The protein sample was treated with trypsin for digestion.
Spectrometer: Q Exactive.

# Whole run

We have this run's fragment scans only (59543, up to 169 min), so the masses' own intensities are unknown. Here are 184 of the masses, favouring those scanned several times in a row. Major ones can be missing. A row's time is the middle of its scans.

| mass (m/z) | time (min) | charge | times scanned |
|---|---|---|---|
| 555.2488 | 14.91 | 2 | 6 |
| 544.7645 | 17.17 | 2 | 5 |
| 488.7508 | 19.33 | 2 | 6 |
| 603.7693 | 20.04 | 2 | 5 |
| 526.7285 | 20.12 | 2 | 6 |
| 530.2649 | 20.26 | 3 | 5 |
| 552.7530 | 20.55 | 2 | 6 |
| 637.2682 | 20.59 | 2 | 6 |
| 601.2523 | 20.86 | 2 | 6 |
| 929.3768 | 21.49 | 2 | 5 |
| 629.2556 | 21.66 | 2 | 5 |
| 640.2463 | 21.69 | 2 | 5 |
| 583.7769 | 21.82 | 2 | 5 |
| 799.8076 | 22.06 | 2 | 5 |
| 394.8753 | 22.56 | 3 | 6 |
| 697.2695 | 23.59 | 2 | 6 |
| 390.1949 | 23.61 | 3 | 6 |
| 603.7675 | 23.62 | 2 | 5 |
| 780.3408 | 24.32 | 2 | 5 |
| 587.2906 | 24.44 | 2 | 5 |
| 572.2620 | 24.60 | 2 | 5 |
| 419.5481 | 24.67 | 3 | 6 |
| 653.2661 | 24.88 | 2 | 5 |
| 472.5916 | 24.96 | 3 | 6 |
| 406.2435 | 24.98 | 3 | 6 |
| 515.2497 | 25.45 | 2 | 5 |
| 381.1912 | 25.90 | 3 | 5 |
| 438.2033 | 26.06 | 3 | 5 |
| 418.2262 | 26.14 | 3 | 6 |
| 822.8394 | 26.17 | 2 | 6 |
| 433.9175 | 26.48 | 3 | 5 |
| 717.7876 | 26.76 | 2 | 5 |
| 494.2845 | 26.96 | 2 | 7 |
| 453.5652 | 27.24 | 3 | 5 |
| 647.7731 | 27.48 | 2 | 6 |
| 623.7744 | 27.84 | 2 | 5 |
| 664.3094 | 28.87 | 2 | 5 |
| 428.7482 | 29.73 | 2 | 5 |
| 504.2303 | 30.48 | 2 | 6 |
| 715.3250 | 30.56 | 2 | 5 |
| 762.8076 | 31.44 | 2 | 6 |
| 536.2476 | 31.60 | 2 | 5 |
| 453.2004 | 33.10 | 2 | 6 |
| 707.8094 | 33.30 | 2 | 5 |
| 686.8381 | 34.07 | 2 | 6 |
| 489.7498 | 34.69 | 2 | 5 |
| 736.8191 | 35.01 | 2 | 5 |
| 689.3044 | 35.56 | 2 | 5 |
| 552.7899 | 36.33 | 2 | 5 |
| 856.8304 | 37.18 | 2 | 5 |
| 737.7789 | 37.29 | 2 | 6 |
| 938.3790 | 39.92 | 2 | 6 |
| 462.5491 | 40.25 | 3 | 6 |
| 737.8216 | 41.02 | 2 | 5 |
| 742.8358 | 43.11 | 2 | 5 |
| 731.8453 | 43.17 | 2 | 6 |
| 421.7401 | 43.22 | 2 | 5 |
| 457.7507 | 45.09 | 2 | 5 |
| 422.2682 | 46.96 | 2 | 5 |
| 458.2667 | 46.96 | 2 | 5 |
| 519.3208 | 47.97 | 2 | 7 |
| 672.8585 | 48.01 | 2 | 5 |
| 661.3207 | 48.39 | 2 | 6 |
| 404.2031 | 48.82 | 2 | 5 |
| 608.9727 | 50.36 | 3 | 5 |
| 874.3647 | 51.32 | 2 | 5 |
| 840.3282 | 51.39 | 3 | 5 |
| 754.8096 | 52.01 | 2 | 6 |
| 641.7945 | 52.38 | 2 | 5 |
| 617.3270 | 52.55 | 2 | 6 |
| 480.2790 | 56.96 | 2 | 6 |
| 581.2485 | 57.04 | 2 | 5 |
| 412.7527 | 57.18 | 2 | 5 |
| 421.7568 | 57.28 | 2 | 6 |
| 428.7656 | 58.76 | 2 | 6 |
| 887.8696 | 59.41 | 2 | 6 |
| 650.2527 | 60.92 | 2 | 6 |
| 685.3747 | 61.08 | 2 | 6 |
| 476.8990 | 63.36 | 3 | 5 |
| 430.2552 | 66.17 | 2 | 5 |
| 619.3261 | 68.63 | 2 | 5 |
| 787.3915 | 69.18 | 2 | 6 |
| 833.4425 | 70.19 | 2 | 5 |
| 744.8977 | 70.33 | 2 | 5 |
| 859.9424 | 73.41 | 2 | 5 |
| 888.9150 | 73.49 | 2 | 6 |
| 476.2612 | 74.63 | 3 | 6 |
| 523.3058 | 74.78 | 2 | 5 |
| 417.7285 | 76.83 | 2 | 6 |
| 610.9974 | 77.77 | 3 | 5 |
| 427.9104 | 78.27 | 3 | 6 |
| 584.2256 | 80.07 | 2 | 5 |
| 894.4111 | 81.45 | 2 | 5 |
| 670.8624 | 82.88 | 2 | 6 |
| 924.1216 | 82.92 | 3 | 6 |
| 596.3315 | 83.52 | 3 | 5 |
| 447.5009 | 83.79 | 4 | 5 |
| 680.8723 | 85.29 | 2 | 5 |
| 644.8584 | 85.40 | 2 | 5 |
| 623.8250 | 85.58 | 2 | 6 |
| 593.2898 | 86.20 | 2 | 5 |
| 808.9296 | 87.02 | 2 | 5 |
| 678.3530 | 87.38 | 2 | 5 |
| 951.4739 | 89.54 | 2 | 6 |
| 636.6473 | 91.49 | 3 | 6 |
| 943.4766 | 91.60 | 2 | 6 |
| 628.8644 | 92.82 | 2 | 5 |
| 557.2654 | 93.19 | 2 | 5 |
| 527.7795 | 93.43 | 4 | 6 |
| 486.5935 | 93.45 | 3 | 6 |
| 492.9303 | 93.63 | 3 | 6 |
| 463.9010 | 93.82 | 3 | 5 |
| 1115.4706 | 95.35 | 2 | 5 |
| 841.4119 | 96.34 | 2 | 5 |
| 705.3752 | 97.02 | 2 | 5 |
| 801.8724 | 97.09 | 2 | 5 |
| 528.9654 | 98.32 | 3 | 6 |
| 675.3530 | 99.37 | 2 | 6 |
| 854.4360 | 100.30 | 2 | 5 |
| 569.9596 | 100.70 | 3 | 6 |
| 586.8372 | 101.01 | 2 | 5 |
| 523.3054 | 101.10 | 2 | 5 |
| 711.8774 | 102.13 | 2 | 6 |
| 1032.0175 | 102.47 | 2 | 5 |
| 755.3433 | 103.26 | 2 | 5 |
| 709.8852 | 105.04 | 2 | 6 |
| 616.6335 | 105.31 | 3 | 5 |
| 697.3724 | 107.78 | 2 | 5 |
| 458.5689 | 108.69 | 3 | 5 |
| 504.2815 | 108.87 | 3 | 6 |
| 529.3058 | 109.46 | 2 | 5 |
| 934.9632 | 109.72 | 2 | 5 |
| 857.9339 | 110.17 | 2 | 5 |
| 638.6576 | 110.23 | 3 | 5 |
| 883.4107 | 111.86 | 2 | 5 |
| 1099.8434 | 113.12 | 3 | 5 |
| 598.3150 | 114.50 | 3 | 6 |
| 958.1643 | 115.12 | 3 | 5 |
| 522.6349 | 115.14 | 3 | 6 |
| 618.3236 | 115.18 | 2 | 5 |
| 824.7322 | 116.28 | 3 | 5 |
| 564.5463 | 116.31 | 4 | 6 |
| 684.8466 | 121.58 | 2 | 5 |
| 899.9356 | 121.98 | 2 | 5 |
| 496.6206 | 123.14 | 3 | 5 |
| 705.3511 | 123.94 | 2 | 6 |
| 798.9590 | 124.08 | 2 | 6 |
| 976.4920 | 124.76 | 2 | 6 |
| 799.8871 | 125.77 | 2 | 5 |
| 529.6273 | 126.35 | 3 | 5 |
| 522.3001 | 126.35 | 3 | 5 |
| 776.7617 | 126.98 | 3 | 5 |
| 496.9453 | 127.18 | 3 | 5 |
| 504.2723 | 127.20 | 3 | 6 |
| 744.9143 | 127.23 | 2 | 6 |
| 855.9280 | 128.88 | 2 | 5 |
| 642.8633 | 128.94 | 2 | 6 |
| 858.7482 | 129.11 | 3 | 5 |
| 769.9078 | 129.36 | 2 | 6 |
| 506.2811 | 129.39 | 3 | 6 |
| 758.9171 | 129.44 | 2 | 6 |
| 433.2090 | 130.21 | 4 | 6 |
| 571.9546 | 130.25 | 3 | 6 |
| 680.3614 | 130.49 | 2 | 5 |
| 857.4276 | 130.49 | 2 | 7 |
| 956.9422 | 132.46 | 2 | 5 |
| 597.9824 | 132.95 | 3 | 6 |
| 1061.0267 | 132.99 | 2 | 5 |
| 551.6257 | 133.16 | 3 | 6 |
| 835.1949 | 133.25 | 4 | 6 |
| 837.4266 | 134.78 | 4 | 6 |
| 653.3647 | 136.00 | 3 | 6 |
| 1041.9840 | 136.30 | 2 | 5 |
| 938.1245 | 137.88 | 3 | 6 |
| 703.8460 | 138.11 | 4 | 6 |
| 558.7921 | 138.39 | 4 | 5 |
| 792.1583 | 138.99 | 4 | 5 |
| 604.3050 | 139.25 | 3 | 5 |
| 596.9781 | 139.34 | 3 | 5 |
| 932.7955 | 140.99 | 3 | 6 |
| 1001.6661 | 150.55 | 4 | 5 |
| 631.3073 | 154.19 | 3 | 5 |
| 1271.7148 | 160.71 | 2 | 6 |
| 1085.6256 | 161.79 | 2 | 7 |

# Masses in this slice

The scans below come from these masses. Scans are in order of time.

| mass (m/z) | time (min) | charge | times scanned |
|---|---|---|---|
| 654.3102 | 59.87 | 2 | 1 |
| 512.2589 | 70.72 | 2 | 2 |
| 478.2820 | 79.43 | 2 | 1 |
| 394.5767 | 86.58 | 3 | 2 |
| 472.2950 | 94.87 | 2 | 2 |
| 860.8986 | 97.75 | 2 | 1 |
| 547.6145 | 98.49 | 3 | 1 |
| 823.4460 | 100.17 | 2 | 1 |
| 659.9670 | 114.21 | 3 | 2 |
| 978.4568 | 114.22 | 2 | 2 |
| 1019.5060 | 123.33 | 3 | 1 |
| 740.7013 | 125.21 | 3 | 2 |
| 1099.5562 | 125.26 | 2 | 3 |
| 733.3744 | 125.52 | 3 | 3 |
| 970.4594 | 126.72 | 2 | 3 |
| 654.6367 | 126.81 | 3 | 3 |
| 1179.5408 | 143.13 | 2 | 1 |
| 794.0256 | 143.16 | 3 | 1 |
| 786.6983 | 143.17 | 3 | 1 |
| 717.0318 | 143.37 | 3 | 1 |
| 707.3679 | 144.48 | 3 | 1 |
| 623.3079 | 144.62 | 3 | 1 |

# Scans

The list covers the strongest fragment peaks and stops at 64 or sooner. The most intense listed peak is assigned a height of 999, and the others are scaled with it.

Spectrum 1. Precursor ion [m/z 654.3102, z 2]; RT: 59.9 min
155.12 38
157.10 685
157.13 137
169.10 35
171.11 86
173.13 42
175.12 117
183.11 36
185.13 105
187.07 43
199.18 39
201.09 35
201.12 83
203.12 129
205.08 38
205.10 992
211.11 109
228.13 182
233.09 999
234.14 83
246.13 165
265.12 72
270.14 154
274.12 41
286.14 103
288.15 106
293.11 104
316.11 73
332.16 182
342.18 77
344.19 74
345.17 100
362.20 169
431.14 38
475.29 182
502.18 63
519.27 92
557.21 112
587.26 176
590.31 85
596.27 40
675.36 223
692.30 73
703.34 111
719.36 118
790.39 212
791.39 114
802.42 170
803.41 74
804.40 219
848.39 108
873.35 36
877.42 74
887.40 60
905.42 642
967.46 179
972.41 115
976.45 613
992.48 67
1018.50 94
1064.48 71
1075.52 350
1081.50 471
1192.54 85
Best match: TMVADAEDLQSK
Match probability: 99%
Next best: -
Peak identities: 171.11 is internal VA, 187.07 is internal AD, 201.09 is internal AE, 205.10 is a2, 233.09 is b2, 234.14 is y2, 286.14 is internal VAD, 316.11 is internal DAE, 332.16 is b3, 344.19 is y3-18, 345.17 is y3-17, 362.20 is y3, 431.14 is internal DAED, 475.29 is y4, 590.31 is y5, 719.36 is y6, 790.39 is y7, 887.40 is y8-18, 905.42 is y8, 976.45 is y9, 1075.52 is y10

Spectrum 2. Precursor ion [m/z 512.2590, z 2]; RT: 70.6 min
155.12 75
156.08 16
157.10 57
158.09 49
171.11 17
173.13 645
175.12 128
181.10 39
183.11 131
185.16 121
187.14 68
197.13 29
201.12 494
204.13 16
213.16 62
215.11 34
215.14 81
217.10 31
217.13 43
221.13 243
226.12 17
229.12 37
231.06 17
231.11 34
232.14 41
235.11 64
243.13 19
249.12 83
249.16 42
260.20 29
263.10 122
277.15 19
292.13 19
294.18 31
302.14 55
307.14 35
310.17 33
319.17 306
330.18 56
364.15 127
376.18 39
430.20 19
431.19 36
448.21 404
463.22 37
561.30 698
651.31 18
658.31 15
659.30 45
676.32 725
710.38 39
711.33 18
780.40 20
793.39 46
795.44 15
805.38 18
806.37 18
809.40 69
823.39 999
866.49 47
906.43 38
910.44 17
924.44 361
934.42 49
Best match: VTFDIESGR
Match probability: 99%
Next best: -
Peak identities: 158.09 is y1-17, 173.13 is a2, 175.12 is y1, 183.11 is b2-18, 201.12 is b2, 215.11 is y2-17, 215.14 is internal IE-28, 221.13 is internal TF-28, 229.12 is internal DI, 231.11 is internal TF-18, 232.14 is y2, 235.11 is internal FD-28, 243.13 is internal IE, 249.12 is internal TF, 263.10 is internal FD, 302.14 is y3-17, 319.17 is y3, 330.18 is b3-18, 364.15 is internal TFD, 376.18 is internal FDI, 430.20 is y4-18, 431.19 is y4-17, 448.21 is y4, 463.22 is b4, 561.30 is y5, 658.31 is y6-18, 659.30 is y6-17, 676.32 is y6, 805.38 is y7-18, 806.37 is y7-17, 823.39 is y7, 906.43 is y8-18, 924.44 is y8

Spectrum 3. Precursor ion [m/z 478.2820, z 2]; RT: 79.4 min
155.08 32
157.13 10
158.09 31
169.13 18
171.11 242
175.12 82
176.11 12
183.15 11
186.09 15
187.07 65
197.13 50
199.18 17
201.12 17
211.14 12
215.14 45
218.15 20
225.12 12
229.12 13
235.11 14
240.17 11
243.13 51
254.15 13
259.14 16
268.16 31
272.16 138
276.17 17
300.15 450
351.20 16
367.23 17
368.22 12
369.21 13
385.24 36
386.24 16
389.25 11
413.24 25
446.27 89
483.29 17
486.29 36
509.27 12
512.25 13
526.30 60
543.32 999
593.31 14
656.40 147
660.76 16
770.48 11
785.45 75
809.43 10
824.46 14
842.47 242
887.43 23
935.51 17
Best match: LGELPGLTR
Match probability: 99%
Next best: -
Peak identities: 155.08 is internal PG, 158.09 is y1-17, 171.11 is b2, 175.12 is y1, 183.15 is internal LP-28, 187.07 is internal GE, 197.13 is internal LT-18, 211.14 is internal LP, 215.14 is internal LT, 225.12 is internal EL-18, 243.13 is internal EL, 259.14 is y2-17, 268.16 is internal LPG, 272.16 is y5(2+), 276.17 is y2, 300.15 is b3, 369.21 is internal PGLT, 385.24 is a4, 389.25 is y3, 413.24 is b4, 446.27 is y4, 526.30 is y5-17, 543.32 is y5, 656.40 is y6, 785.45 is y7, 824.46 is y8-18, 842.47 is y8

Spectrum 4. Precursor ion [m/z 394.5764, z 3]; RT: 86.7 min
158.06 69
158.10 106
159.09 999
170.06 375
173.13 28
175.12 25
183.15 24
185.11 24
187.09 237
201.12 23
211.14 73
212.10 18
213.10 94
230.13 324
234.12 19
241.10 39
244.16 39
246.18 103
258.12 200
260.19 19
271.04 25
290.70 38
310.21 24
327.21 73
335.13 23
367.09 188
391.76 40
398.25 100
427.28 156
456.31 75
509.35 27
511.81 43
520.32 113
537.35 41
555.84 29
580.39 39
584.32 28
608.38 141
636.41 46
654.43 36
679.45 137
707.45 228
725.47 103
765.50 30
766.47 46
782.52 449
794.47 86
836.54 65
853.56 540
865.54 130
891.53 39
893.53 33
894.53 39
Best match: AAWAGLRPLVK
Match probability: 99%
Next best: -
Peak identities: 159.09 is Imm-W, 183.15 is internal PL-28, 211.14 is internal PL, 230.13 is internal AW-28, 246.18 is y2, 258.12 is internal AW, 310.21 is internal PLV, 327.21 is internal GLR, 391.76 is y7(2+), 398.25 is internal AGLR, 427.28 is y8(2+), 456.31 is y4, 511.81 is y9-17(2+), 520.32 is y9(2+), 555.84 is y10(2+), 765.50 is y7-17, 782.52 is y7, 836.54 is y8-17, 853.56 is y8

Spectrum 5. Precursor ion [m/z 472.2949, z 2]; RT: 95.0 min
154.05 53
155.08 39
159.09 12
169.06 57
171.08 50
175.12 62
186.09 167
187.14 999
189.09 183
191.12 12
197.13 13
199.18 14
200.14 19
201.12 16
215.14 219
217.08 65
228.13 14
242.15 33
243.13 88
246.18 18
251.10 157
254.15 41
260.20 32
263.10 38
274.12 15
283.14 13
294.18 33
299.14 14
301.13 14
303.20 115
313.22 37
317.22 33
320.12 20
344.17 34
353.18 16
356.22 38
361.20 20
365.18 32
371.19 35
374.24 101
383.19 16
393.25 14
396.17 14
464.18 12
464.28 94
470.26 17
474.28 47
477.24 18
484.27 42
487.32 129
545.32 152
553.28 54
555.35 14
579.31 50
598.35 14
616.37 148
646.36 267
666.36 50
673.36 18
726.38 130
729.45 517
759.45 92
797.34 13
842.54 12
Best match: TILELAGVK
Match probability: 98%
Next best: -
Peak identities: 187.14 is a2, 197.13 is b2-18, 215.14 is b2, 228.13 is internal AGV, 242.15 is internal LAG, 243.13 is internal LE, 246.18 is y2, 303.20 is y3, 356.22 is internal ILE, 371.19 is internal ELAG, 374.24 is y4, 487.32 is y5, 598.35 is y6-18, 616.37 is y6, 729.45 is y7, 842.54 is y8

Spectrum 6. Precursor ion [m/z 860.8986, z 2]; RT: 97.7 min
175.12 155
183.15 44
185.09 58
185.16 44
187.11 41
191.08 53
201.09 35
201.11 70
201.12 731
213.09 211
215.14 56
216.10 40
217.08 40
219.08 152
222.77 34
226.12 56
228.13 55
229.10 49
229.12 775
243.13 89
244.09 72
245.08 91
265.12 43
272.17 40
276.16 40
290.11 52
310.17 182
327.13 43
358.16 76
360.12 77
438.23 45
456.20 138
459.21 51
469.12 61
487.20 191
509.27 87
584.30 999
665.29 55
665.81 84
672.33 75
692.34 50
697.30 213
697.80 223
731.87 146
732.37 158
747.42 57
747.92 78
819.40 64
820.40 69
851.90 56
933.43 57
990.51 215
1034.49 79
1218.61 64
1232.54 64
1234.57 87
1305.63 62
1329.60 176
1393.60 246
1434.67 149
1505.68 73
Best match: DLVPDM(+15.99)TNFYAQYK
Match probability: 99%
Next best: -
Peak identities: 201.12 is a2, 229.12 is b2, 310.17 is y2, 360.12 is internal PDM(+15.99), 438.23 is y3, 509.27 is y4, 672.33 is y5, 697.30 is y11(2+), 697.80 is y11(2+) M+1, 819.40 is y6, 933.43 is y7, 1034.49 is y8, 1232.54 is y10-64, 1329.60 is y11-64, 1393.60 is y11

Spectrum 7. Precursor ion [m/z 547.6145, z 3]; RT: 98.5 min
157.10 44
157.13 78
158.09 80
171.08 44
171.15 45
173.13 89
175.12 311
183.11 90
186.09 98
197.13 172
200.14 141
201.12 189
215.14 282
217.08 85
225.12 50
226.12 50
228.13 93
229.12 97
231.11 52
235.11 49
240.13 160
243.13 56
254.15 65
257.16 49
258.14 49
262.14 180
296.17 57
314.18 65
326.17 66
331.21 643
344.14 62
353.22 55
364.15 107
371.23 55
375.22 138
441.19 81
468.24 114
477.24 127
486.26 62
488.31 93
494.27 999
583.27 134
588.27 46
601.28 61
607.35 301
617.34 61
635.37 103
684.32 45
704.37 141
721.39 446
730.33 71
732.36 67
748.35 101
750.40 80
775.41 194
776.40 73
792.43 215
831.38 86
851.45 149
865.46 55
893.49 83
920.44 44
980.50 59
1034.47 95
Best match: EKLDDFTANLYGVR
Match probability: 99%
Next best: -
Peak identities: 157.10 is internal GV, 158.09 is y1-17, 175.12 is y1, 186.09 is internal AN, 200.14 is internal NL-28, 201.12 is internal LD-28, 228.13 is internal NL, 229.12 is internal LD, 240.13 is b2-18, 257.16 is y2-17, 258.14 is b2, 314.18 is y3-17, 331.21 is y3, 344.14 is internal LDD, 353.22 is b3-18, 364.15 is internal DFT, 371.23 is b3, 468.24 is b4-18, 477.24 is y4-17, 486.26 is b4, 494.27 is y4, 583.27 is b5-18, 601.28 is b5, 607.35 is y5, 684.32 is b12(2+), 704.37 is y6-17, 721.39 is y6, 730.33 is b6-18, 748.35 is b6, 775.41 is y7-17, 792.43 is y7, 831.38 is b7-18, 893.49 is y8, 920.44 is b8, 1034.47 is b9

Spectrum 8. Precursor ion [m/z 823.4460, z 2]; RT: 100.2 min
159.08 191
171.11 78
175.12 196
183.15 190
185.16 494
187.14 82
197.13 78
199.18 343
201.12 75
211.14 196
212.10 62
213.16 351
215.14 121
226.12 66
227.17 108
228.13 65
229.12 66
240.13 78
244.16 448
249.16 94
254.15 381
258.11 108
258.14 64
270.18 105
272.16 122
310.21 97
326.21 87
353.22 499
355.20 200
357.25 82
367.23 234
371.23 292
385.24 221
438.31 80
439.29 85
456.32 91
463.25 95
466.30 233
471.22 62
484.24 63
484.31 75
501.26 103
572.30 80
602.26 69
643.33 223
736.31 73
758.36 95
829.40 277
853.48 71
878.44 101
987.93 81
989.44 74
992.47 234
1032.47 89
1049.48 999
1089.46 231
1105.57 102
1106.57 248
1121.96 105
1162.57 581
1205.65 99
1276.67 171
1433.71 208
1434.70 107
Best match: VLATVIGYADAAQEPK
Match probability: 99%
Next best: -
Peak identities: 171.11 is internal IG, 185.16 is a2, 201.12 is internal TV, 213.16 is b2, 244.16 is y2, 254.15 is internal ATV-18, 258.11 is internal QE, 270.18 is internal VIG, 272.16 is internal ATV, 355.20 is y3-18, 357.25 is a4, 367.23 is b4-18, 371.23 is internal TVIG, 385.24 is b4, 456.32 is a5, 466.30 is b5-18, 484.24 is y4-17, 484.31 is b5, 501.26 is y4, 572.30 is y5, 643.33 is y6, 758.36 is y7, 829.40 is y8, 992.47 is y9, 1032.47 is y10-17, 1049.48 is y10, 1162.57 is y11, 1433.71 is y14

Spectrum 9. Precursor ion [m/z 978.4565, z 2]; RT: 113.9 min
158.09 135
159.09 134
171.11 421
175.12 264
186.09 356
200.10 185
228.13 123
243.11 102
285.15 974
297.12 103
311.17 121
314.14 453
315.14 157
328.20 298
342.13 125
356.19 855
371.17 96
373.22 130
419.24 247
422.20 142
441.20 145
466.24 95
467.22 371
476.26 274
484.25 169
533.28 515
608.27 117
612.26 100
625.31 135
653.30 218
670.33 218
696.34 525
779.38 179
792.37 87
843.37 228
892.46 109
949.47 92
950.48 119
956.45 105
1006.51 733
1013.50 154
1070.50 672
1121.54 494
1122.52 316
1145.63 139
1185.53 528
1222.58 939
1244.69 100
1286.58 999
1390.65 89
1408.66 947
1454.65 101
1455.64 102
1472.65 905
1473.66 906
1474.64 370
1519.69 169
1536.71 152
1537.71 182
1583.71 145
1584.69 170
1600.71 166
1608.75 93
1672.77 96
Best match: GLNAQWTDGGLM(+15.99)YGGPFR
Match probability: 99%
Next best: -
Peak identities: 158.09 is y1-17, 159.09 is Imm-W, 171.11 is b2, 175.12 is y1, 186.09 is internal NA, 200.10 is internal AQ, 228.13 is internal LN, 285.15 is b3, 314.14 is internal NAQ, 315.14 is internal QW, 328.20 is a4, 356.19 is b4, 419.24 is y3, 466.24 is b5-18, 467.22 is b5-17, 476.26 is y4, 484.25 is b5, 533.28 is y5, 653.30 is b6-17, 670.33 is b6, 696.34 is y6, 779.38 is y7-64, 843.37 is y7, 1006.51 is y10-64, 1070.50 is y10, 1121.54 is y11-64, 1185.53 is y11, 1222.58 is y12-64, 1286.58 is y12, 1408.66 is y13-64, 1454.65 is y13-18, 1455.64 is y13-17, 1472.65 is y13, 1473.66 is y13 M+1, 1536.71 is y14-64, 1537.71 is y14-64 M+1, 1600.71 is y14

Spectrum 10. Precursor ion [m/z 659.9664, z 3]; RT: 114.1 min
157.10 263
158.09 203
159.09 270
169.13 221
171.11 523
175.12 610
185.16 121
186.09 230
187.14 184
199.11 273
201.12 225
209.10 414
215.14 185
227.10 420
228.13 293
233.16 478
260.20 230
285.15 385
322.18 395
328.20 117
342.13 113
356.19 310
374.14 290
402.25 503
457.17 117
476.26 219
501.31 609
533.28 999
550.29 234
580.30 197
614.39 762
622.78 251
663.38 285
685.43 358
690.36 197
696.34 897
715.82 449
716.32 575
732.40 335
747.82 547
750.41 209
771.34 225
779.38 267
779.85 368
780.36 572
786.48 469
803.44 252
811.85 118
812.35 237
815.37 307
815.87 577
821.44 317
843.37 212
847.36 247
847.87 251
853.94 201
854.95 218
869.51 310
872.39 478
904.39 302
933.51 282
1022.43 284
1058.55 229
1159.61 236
Against scan 9, the neutral mass is about 21.98 Da heavier. The peaks in common include scan 9's b2, b3, b4, y1, y4, y5, y6 and y7.
Best match: GLNAQWTDGGLM(+15.99)YGGPFR with a sodium ion in place of a proton (+21.982 Da); the site is not settled
Match probability: 90%
Next best: -
Peak identities: 158.09 is y1-17, 159.09 is Imm-W, 171.11 is b2, 175.12 is y1, 228.13 is internal GGL, 285.15 is b3, 322.18 is y2, 328.20 is a4, 356.19 is b4, 476.26 is y4, 533.28 is y5, 696.34 is y6, 715.82 is y13-64(2+), 747.82 is y13(2+), 779.38 is y7-64, 779.85 is y14-64(2+), 811.85 is y14(2+), 815.37 is y15-64(2+), 815.87 is y15-64(2+) M+1, 843.37 is y7, 847.36 is y15(2+), 872.39 is y16-64(2+), 904.39 is y16(2+), 1022.43 is b10

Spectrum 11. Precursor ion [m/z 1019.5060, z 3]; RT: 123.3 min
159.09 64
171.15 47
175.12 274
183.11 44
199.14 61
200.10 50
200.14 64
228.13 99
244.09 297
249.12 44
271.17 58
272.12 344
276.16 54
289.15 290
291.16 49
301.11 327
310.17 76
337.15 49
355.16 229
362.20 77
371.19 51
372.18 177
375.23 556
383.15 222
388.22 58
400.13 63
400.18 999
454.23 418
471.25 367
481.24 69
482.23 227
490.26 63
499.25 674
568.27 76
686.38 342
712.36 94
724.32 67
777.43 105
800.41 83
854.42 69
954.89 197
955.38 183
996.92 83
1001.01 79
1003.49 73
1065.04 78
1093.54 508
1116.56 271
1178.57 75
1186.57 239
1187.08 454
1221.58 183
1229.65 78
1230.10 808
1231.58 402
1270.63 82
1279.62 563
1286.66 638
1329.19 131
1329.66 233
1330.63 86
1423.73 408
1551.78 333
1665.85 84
Best match: none found

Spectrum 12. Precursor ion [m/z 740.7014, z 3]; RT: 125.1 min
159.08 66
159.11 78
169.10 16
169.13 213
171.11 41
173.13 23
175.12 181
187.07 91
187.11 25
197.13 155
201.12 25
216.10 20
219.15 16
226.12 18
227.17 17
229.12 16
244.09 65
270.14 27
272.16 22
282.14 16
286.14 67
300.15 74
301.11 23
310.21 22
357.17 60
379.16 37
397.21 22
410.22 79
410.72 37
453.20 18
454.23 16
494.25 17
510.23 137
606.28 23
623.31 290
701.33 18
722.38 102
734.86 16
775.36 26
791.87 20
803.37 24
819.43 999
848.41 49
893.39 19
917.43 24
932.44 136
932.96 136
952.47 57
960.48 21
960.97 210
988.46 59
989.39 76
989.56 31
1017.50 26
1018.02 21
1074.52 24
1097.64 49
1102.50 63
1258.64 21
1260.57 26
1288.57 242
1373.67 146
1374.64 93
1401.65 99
Best match: DAIGPAIDAAANEGIPVIGYDR plus a sodium ion in place of a proton (+21.982 Da), site not determined
Match probability: 90%
Next best: -
Peak identities: 159.08 is a2, 169.10 is internal PA, 169.13 is internal PV-28, 171.11 is internal IG, 175.12 is y1, 187.07 is b2, 197.13 is internal PV, 216.10 is internal NE-28, 226.12 is internal GPA, 244.09 is internal NE, 272.16 is a3, 282.14 is b3-18, 300.15 is b3, 301.11 is internal NEG, 310.21 is internal IPV, 357.17 is b4, 397.21 is internal EGIP, 410.22 is y7(2+), 453.20 is y3, 454.23 is b5, 510.23 is y4, 606.28 is y5-17, 623.31 is y5, 722.38 is y6, 775.36 is b8, 791.87 is y15(2+), 819.43 is y7, 848.41 is y16(2+), 917.43 is b10, 952.47 is y19-17(2+), 960.97 is y19(2+), 988.46 is b11, 1017.50 is y20(2+), 1102.50 is b12, 1260.57 is a14, 1288.57 is b14, 1373.67 is a15, 1401.65 is b15

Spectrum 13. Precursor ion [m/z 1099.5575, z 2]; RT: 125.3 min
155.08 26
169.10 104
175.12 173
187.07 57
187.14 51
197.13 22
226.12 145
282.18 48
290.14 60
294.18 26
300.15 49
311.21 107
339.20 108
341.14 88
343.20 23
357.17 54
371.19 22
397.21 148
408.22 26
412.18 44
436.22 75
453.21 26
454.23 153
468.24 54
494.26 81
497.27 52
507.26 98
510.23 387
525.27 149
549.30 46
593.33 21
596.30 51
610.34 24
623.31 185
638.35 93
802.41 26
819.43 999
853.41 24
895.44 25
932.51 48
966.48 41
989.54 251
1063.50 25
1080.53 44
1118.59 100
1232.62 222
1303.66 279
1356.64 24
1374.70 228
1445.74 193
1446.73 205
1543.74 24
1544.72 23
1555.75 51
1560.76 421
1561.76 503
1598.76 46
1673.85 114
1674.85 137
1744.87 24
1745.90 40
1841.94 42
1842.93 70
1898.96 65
Against scan 12, this peptide measures about 21.98 Da lighter. Shared peaks include scan 12's b3, b4, b5, y1, y3, y4, y5 and y7. Shifted by that mass: that scan's b10 to 895.44, b11 to 966.48, b12 to 1080.53.
Best match: DAIGPAIDAAANEGIPVIGYDR
Match probability: 99%
Next best: -
Peak identities: 155.08 is internal GP, 169.10 is internal PA, 175.12 is y1, 187.07 is b2, 197.13 is internal PV, 226.12 is internal GPA, 282.18 is internal PAI, 290.14 is y2, 300.15 is b3, 339.20 is internal AIGP, 357.17 is b4, 371.19 is internal AIDA, 397.21 is internal PAID, 436.22 is b5-18, 453.21 is y3, 454.23 is b5, 468.24 is internal PAIDA, 497.27 is a6, 507.26 is b6-18, 510.23 is y4, 525.27 is b6, 623.31 is y5, 638.35 is b7, 802.41 is y7-17, 819.43 is y7, 895.44 is b10, 932.51 is y8, 966.48 is b11, 989.54 is y9, 1063.50 is b12-17, 1080.53 is b12, 1118.59 is y10, 1232.62 is y11, 1303.66 is y12, 1374.70 is y13, 1445.74 is y14, 1446.73 is y14 M+1, 1543.74 is y15-17, 1560.76 is y15, 1561.76 is y15 M+1, 1673.85 is y16, 1674.85 is y16 M+1, 1744.87 is y17, 1745.90 is b19, 1841.94 is y18, 1842.93 is y18 M+1, 1898.96 is y19

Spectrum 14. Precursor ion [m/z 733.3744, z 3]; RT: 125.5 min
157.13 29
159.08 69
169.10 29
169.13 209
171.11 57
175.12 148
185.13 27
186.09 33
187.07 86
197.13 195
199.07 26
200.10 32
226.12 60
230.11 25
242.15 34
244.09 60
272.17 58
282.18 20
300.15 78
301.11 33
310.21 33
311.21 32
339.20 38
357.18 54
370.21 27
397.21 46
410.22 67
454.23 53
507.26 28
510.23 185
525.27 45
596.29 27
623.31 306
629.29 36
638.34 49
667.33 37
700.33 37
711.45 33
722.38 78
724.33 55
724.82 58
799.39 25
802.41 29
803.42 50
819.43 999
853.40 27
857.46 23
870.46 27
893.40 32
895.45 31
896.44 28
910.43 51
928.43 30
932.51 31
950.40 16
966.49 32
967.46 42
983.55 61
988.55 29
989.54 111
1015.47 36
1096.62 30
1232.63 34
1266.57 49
Same neutral mass as scan 13, in a different charge state and at about the same time. Shared peaks include scan 13's b11, y1, y4, y5, y7, y8, y9 and y11.
Best match: DAIGPAIDAAANEGIPVIGYDR
Match probability: 99%
Next best: -
Peak identities: 157.13 is internal AI-28, 159.08 is a2, 169.10 is internal PA, 169.13 is internal PV-28, 171.11 is internal IG, 175.12 is y1, 185.13 is internal AI, 186.09 is internal AN, 187.07 is b2, 197.13 is internal PV, 226.12 is internal GPA, 242.15 is internal AIG, 244.09 is internal NE, 282.18 is internal PAI, 300.15 is b3, 301.11 is internal NEG, 310.21 is internal IPV, 339.20 is internal AIGP, 357.18 is b4, 397.21 is internal PAID, 410.22 is y7(2+), 454.23 is b5, 507.26 is b6-18, 510.23 is y4, 525.27 is b6, 623.31 is y5, 638.34 is b7, 722.38 is y6, 802.41 is y7-17, 819.43 is y7, 895.45 is b10, 932.51 is y8, 966.49 is b11, 989.54 is y9, 1232.63 is y11

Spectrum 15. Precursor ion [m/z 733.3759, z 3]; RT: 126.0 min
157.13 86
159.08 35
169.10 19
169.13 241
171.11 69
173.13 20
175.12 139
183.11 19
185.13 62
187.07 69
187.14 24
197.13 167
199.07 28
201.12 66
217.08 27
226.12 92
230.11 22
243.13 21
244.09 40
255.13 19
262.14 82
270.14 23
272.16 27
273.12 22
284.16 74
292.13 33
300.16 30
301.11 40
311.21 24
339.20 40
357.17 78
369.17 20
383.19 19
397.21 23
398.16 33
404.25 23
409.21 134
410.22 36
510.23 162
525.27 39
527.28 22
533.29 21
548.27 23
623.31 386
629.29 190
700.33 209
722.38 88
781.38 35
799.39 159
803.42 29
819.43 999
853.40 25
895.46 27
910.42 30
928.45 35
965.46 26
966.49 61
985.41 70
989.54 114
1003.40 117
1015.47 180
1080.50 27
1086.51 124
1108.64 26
Same precursor as scan 14 and at about the same time. Shared peaks include scan 14's b11, y1, y4, y5, y6, y7, y7(2+) and y9.
Best match: DAIGPAIDAAANEGIPVIGYDR
Match probability: 99%
Next best: -
Peak identities: 157.13 is internal AI-28, 159.08 is a2, 169.10 is internal PA, 169.13 is internal PV-28, 171.11 is internal IG, 175.12 is y1, 185.13 is internal AI, 187.07 is b2, 197.13 is internal PV, 226.12 is internal GPA, 244.09 is internal NE, 272.16 is a3, 273.12 is y2-17, 300.16 is b3, 301.11 is internal NEG, 339.20 is internal AIGP, 357.17 is b4, 397.21 is internal PAID, 410.22 is y7(2+), 510.23 is y4, 525.27 is b6, 623.31 is y5, 722.38 is y6, 819.43 is y7, 895.46 is b10, 966.49 is b11, 989.54 is y9

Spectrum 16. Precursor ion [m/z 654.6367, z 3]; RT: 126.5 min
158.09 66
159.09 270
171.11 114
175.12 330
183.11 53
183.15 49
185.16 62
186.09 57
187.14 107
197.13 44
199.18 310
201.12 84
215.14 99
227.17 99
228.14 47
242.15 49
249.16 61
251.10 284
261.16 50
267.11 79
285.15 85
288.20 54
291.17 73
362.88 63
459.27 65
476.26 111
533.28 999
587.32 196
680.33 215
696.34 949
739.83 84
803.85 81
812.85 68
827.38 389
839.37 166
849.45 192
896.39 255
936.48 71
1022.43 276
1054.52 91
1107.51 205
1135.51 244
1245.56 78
Compared with scan 10, this peptide measures about 15.99 Da lighter. The peaks in common include that scan's b2, b3, b10, y1, y4, y5 and y6. Moved by the same mass, divided by the ion's charge: scan 10's y7 to 827.38, y13(2+) to 739.83, y14(2+) to 803.85, y15(2+) to 839.37, y16(2+) to 896.39.
Best match: GLNAQWTDGGLMYGGPFR, carrying a sodium ion in place of a proton (+21.982 Da) at an undetermined site
Match probability: 90%
Next best: -
Peak identities: 158.09 is y1-17, 159.09 is Imm-W, 171.11 is b2, 175.12 is y1, 186.09 is internal NA, 285.15 is b3, 476.26 is y4, 533.28 is y5, 696.34 is y6, 739.83 is y13(2+), 803.85 is y14(2+), 827.38 is y7, 839.37 is y15(2+), 896.39 is y16(2+), 1022.43 is b10, 1054.52 is y10, 1107.51 is a11, 1135.51 is b11

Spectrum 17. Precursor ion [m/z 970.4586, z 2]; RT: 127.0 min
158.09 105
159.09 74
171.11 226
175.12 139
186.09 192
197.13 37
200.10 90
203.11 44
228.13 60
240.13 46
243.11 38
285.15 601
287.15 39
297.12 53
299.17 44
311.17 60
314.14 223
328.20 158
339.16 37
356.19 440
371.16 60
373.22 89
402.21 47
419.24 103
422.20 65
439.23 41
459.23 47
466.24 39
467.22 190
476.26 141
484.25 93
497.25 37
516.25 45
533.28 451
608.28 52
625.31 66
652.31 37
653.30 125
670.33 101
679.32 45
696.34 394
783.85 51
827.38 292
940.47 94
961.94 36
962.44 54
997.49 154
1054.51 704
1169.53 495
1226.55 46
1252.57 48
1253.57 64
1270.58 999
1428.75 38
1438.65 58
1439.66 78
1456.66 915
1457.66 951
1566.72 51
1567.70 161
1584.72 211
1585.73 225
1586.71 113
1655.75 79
Compared with scan 9, the neutral mass is about 16.00 Da lighter. The peaks in common include that scan's b4, b5, b6, y1, y3, y4, y5 and y6. Moved by the same mass: scan 9's y7 to 827.38, y10 to 1054.51, y11 to 1169.53, y12 to 1270.58, y13 to 1456.66.
Best match: GLNAQWTDGGLMYGGPFR
Match probability: 99%
Next best: -
Peak identities: 158.09 is y1-17, 159.09 is Imm-W, 171.11 is b2, 175.12 is y1, 186.09 is internal NA, 200.10 is internal AQ, 228.13 is internal LN, 285.15 is b3, 299.17 is internal LNA, 314.14 is internal NAQ, 328.20 is a4, 339.16 is b4-17, 356.19 is b4, 402.21 is y3-17, 419.24 is y3, 459.23 is y4-17, 466.24 is b5-18, 467.22 is b5-17, 476.26 is y4, 484.25 is b5, 516.25 is y5-17, 533.28 is y5, 652.31 is b6-18, 653.30 is b6-17, 670.33 is b6, 679.32 is y6-17, 696.34 is y6, 783.85 is y14-18(2+), 827.38 is y7, 940.47 is y8, 961.94 is precursor-17(2+), 962.44 is precursor-17(2+) M+1, 997.49 is y9, 1054.51 is y10, 1169.53 is y11, 1226.55 is b12-18, 1252.57 is y12-18, 1253.57 is y12-18 M+1, 1270.58 is y12, 1438.65 is y13-18, 1439.66 is y13-18 M+1, 1456.66 is y13, 1457.66 is y13 M+1, 1566.72 is y14-18, 1567.70 is y14-17, 1584.72 is y14, 1585.73 is y14 M+1, 1655.75 is y15

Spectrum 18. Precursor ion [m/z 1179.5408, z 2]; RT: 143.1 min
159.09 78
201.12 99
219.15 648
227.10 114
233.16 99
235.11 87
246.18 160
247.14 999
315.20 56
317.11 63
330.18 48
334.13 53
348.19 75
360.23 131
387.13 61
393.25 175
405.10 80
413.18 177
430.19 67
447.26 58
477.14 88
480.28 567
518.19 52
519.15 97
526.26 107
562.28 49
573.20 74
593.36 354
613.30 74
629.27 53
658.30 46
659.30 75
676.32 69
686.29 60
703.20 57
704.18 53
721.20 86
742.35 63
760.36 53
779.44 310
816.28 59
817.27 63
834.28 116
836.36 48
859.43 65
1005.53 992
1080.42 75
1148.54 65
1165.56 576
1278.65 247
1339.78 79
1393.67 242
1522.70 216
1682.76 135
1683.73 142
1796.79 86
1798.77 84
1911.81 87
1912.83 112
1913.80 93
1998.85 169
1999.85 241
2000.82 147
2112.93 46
Best match: VFISDNC(+57.02)DELC(+57.02)PEWLSFVK
Match probability: 98%
Next best: -
Peak identities: 159.09 is Imm-W, 201.12 is internal IS, 219.15 is a2, 227.10 is internal PE, 235.11 is internal SF, 246.18 is y2, 247.14 is b2, 317.11 is internal SDN, 330.18 is internal FIS-18, 348.19 is internal FIS, 360.23 is b3, 387.13 is internal C(+57.02)PE, 393.25 is y3, 405.10 is internal C(+57.02)DE, 413.18 is internal PEW, 430.19 is internal ISDN, 447.26 is b4, 477.14 is internal SDNC(+57.02), 480.28 is y4, 518.19 is internal C(+57.02)DEL, 519.15 is internal NC(+57.02)DE, 526.26 is internal PEWL, 562.28 is b5, 593.36 is y5, 613.30 is internal PEWLS, 659.30 is b6-17, 676.32 is b6, 760.36 is internal PEWLSF, 779.44 is y6, 836.36 is b7, 1005.53 is y8, 1080.42 is b9, 1148.54 is y9-17, 1165.56 is y9, 1278.65 is y10, 1522.70 is y12, 1682.76 is y13, 1796.79 is y14, 1911.81 is y15, 1998.85 is y16, 1999.85 is y16 M+1

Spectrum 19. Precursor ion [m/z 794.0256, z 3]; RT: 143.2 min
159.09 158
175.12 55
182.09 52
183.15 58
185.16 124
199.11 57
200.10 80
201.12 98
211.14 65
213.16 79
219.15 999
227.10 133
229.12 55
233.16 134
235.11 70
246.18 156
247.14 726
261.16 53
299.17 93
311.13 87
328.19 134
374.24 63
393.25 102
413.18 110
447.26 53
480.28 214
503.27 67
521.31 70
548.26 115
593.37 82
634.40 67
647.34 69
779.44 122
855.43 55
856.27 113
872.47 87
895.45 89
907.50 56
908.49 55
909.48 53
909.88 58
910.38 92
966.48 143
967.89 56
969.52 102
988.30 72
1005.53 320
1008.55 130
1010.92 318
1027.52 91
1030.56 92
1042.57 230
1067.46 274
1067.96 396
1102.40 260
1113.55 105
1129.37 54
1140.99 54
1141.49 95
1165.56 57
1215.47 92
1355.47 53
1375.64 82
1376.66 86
Relative to scan 18, this peptide measures about 21.99 Da heavier. Recurring here: scan 18's b4, y2, y3, y4, y5, y6, y8 and y9. Shifted by that mass: scan 18's b9 to 1102.40.
Best match: VFISDNC(+57.02)DELC(+57.02)PEWLSFVK with a sodium ion in place of a proton (+21.982 Da) (unlocalised)
Match probability: 90%
Next best: -
Peak identities: 159.09 is Imm-W, 199.11 is internal PE-28, 201.12 is internal IS, 219.15 is a2, 227.10 is internal PE, 233.16 is internal FI-28, 235.11 is internal SF, 246.18 is y2, 247.14 is b2, 261.16 is internal FI, 393.25 is y3, 413.18 is internal PEW, 447.26 is b4, 480.28 is y4, 503.27 is y8(2+), 593.37 is y5, 779.44 is y6, 908.49 is y7, 909.88 is y14(2+), 910.38 is y14(2+) M+1, 1005.53 is y8, 1010.92 is y16(2+), 1067.46 is y17(2+), 1067.96 is y17(2+) M+1, 1102.40 is b9, 1140.99 is y18(2+), 1141.49 is y18(2+) M+1, 1165.56 is y9, 1215.47 is b10

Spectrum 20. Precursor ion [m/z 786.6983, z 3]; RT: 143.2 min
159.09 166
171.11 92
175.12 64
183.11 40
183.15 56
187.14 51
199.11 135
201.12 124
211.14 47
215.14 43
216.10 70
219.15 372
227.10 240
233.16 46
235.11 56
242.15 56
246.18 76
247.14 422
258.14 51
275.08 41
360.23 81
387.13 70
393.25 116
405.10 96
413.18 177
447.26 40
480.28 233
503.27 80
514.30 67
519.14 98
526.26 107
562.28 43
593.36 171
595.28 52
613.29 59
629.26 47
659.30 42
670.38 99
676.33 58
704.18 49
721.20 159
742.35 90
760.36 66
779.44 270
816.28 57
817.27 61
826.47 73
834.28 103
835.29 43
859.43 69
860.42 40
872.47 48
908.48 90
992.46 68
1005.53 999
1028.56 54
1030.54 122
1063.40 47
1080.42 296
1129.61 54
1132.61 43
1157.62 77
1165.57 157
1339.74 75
The same neutral mass as scan 18, in a different charge state and at about the same time. Recurring here: scan 18's b9, y2, y3, y4, y5, y6, y8 and y9.
Best match: VFISDNC(+57.02)DELC(+57.02)PEWLSFVK
Match probability: 99%
Next best: -
Peak identities: 159.09 is Imm-W, 183.11 is internal IS-18, 199.11 is internal PE-28, 201.12 is internal IS, 219.15 is a2, 227.10 is internal PE, 235.11 is internal SF, 246.18 is y2, 247.14 is b2, 275.08 is internal NC(+57.02), 360.23 is b3, 387.13 is internal C(+57.02)PE, 393.25 is y3, 405.10 is internal C(+57.02)DE, 413.18 is internal PEW, 447.26 is b4, 480.28 is y4, 503.27 is y8(2+), 519.14 is internal NC(+57.02)DE, 526.26 is internal PEWL, 562.28 is b5, 593.36 is y5, 613.29 is internal PEWLS, 659.30 is b6-17, 676.33 is b6, 760.36 is internal PEWLSF, 779.44 is y6, 908.48 is y7, 1005.53 is y8, 1063.40 is b9-17, 1080.42 is b9, 1165.57 is y9

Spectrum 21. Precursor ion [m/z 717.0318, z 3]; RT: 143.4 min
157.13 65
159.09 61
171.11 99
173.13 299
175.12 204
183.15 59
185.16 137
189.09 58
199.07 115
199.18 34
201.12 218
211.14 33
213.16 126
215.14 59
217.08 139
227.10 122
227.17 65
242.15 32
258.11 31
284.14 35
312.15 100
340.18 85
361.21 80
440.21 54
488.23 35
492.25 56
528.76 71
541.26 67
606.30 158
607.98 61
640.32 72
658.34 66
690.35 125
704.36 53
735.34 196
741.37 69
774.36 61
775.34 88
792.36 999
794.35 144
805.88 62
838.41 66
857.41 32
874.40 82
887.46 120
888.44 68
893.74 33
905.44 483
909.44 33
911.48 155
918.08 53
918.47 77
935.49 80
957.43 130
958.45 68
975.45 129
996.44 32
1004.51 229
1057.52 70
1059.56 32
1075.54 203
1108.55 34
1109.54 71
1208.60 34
Best match: TVEQTVTDTVAVIGENMSVR
Match probability: 99%
Next best: -
Peak identities: 171.11 is internal VA, 173.13 is a2, 175.12 is y1, 185.16 is internal VI-28, 189.09 is internal TD-28, 199.07 is internal TD-18, 201.12 is b2, 213.16 is internal VI, 217.08 is internal TD, 258.11 is internal EQ, 312.15 is b3-18, 361.21 is y3, 440.21 is b4-18, 492.25 is y4, 541.26 is b5-18, 606.30 is y5, 640.32 is b6-18, 658.34 is b6, 735.34 is y6, 741.37 is b7-18, 774.36 is y7-18, 775.34 is y7-17, 792.36 is y7, 874.40 is b8, 905.44 is y8, 957.43 is b9-18, 975.45 is b9, 1004.51 is y9, 1075.54 is y10

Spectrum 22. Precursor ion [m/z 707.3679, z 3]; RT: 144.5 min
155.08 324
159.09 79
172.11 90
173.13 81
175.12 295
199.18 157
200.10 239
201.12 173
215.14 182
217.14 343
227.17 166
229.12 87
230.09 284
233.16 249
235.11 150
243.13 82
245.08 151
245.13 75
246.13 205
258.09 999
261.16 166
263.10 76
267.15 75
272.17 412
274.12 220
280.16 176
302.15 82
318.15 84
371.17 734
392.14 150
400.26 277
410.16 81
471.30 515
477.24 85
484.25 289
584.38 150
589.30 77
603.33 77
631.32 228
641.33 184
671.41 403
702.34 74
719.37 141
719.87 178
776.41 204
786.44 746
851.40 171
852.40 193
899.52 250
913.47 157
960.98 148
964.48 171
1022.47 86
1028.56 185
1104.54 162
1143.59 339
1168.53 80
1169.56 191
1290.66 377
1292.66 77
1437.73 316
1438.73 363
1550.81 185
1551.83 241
Best match: GAAPC(+57.02)ILFFDEIDSIAKPR
Match probability: 99%
Next best: -
Peak identities: 175.12 is y1, 200.10 is b3, 272.17 is y2, 371.17 is internal PC(+57.02)I, 392.14 is internal FDE, 400.26 is y3, 410.16 is internal FFD, 471.30 is y4, 484.25 is internal PC(+57.02)IL, 584.38 is y5, 631.32 is internal PC(+57.02)ILF, 671.41 is y6, 719.37 is y12(2+), 719.87 is y12(2+) M+1, 786.44 is y7, 899.52 is y8, 960.98 is y16(2+), 964.48 is b18-18(2+), 1028.56 is y9, 1143.59 is y10, 1290.66 is y11, 1437.73 is y12, 1438.73 is y12 M+1, 1550.81 is y13

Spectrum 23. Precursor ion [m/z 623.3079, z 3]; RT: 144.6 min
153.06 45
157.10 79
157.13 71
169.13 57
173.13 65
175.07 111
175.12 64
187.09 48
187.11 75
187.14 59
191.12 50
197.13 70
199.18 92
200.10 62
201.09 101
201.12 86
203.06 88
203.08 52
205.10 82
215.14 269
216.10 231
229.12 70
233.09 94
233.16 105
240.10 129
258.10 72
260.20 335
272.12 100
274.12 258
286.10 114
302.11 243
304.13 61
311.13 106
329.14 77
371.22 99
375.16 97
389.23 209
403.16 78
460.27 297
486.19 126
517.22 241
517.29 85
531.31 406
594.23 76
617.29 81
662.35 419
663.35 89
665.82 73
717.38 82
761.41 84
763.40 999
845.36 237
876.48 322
Best match: DSTNVEQAFITMAAEIK
Match probability: 99%
Next best: -
Peak identities: 175.07 is a2, 187.14 is internal IT-28, 197.13 is internal IT-18, 200.10 is internal QA, 201.09 is internal AE, 201.12 is internal VE-28, 203.06 is b2, 203.08 is internal MA, 205.10 is internal TM-28, 215.14 is internal IT, 216.10 is internal TN, 229.12 is internal VE, 233.09 is internal TM, 240.10 is internal EQ-18, 258.10 is internal EQ, 260.20 is y2, 272.12 is internal AAE, 274.12 is internal MAA, 286.10 is b3-18, 304.13 is internal TMA, 311.13 is internal EQA-18, 329.14 is internal EQA, 371.22 is y3-18, 375.16 is internal TMAA, 389.23 is y3, 403.16 is internal MAAE, 460.27 is y4, 517.22 is b5, 531.31 is y5, 617.29 is precursor-18(3+), 662.35 is y6, 763.40 is y7, 845.36 is b8, 876.48 is y8

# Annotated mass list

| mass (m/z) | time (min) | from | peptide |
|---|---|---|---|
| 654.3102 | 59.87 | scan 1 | TMVADAEDLQSK |
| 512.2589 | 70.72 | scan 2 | VTFDIESGR |
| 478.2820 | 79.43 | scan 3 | LGELPGLTR |
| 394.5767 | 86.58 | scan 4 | AAWAGLRPLVK |
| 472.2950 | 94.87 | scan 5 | TILELAGVK |
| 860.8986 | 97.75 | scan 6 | DLVPDM(+15.99)TNFYAQYK |
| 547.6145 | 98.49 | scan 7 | EKLDDFTANLYGVR |
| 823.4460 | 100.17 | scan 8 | VLATVIGYADAAQEPK |
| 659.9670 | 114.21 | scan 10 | GLNAQWTDGGLM(+15.99)YGGPFR with a sodium ion in place of a proton (+21.982 Da); the site is not settled |
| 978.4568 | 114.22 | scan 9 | GLNAQWTDGGLM(+15.99)YGGPFR |
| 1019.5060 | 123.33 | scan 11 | unlabelled |
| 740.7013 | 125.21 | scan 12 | DAIGPAIDAAANEGIPVIGYDR, carrying a sodium ion in place of a proton (+21.982 Da) at an undetermined site |
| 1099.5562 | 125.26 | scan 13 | DAIGPAIDAAANEGIPVIGYDR |
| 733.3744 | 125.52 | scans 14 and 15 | DAIGPAIDAAANEGIPVIGYDR |
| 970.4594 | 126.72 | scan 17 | GLNAQWTDGGLMYGGPFR |
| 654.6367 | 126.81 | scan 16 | GLNAQWTDGGLMYGGPFR and a sodium ion in place of a proton (+21.982 Da), position not fixed by the fragments |
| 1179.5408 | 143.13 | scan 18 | VFISDNC(+57.02)DELC(+57.02)PEWLSFVK |
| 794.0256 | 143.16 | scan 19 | VFISDNC(+57.02)DELC(+57.02)PEWLSFVK plus a sodium ion in place of a proton (+21.982 Da), site not determined |
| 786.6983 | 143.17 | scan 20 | VFISDNC(+57.02)DELC(+57.02)PEWLSFVK |
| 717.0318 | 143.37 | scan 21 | TVEQTVTDTVAVIGENMSVR |
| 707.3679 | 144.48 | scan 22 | GAAPC(+57.02)ILFFDEIDSIAKPR |
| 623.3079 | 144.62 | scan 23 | DSTNVEQAFITMAAEIK |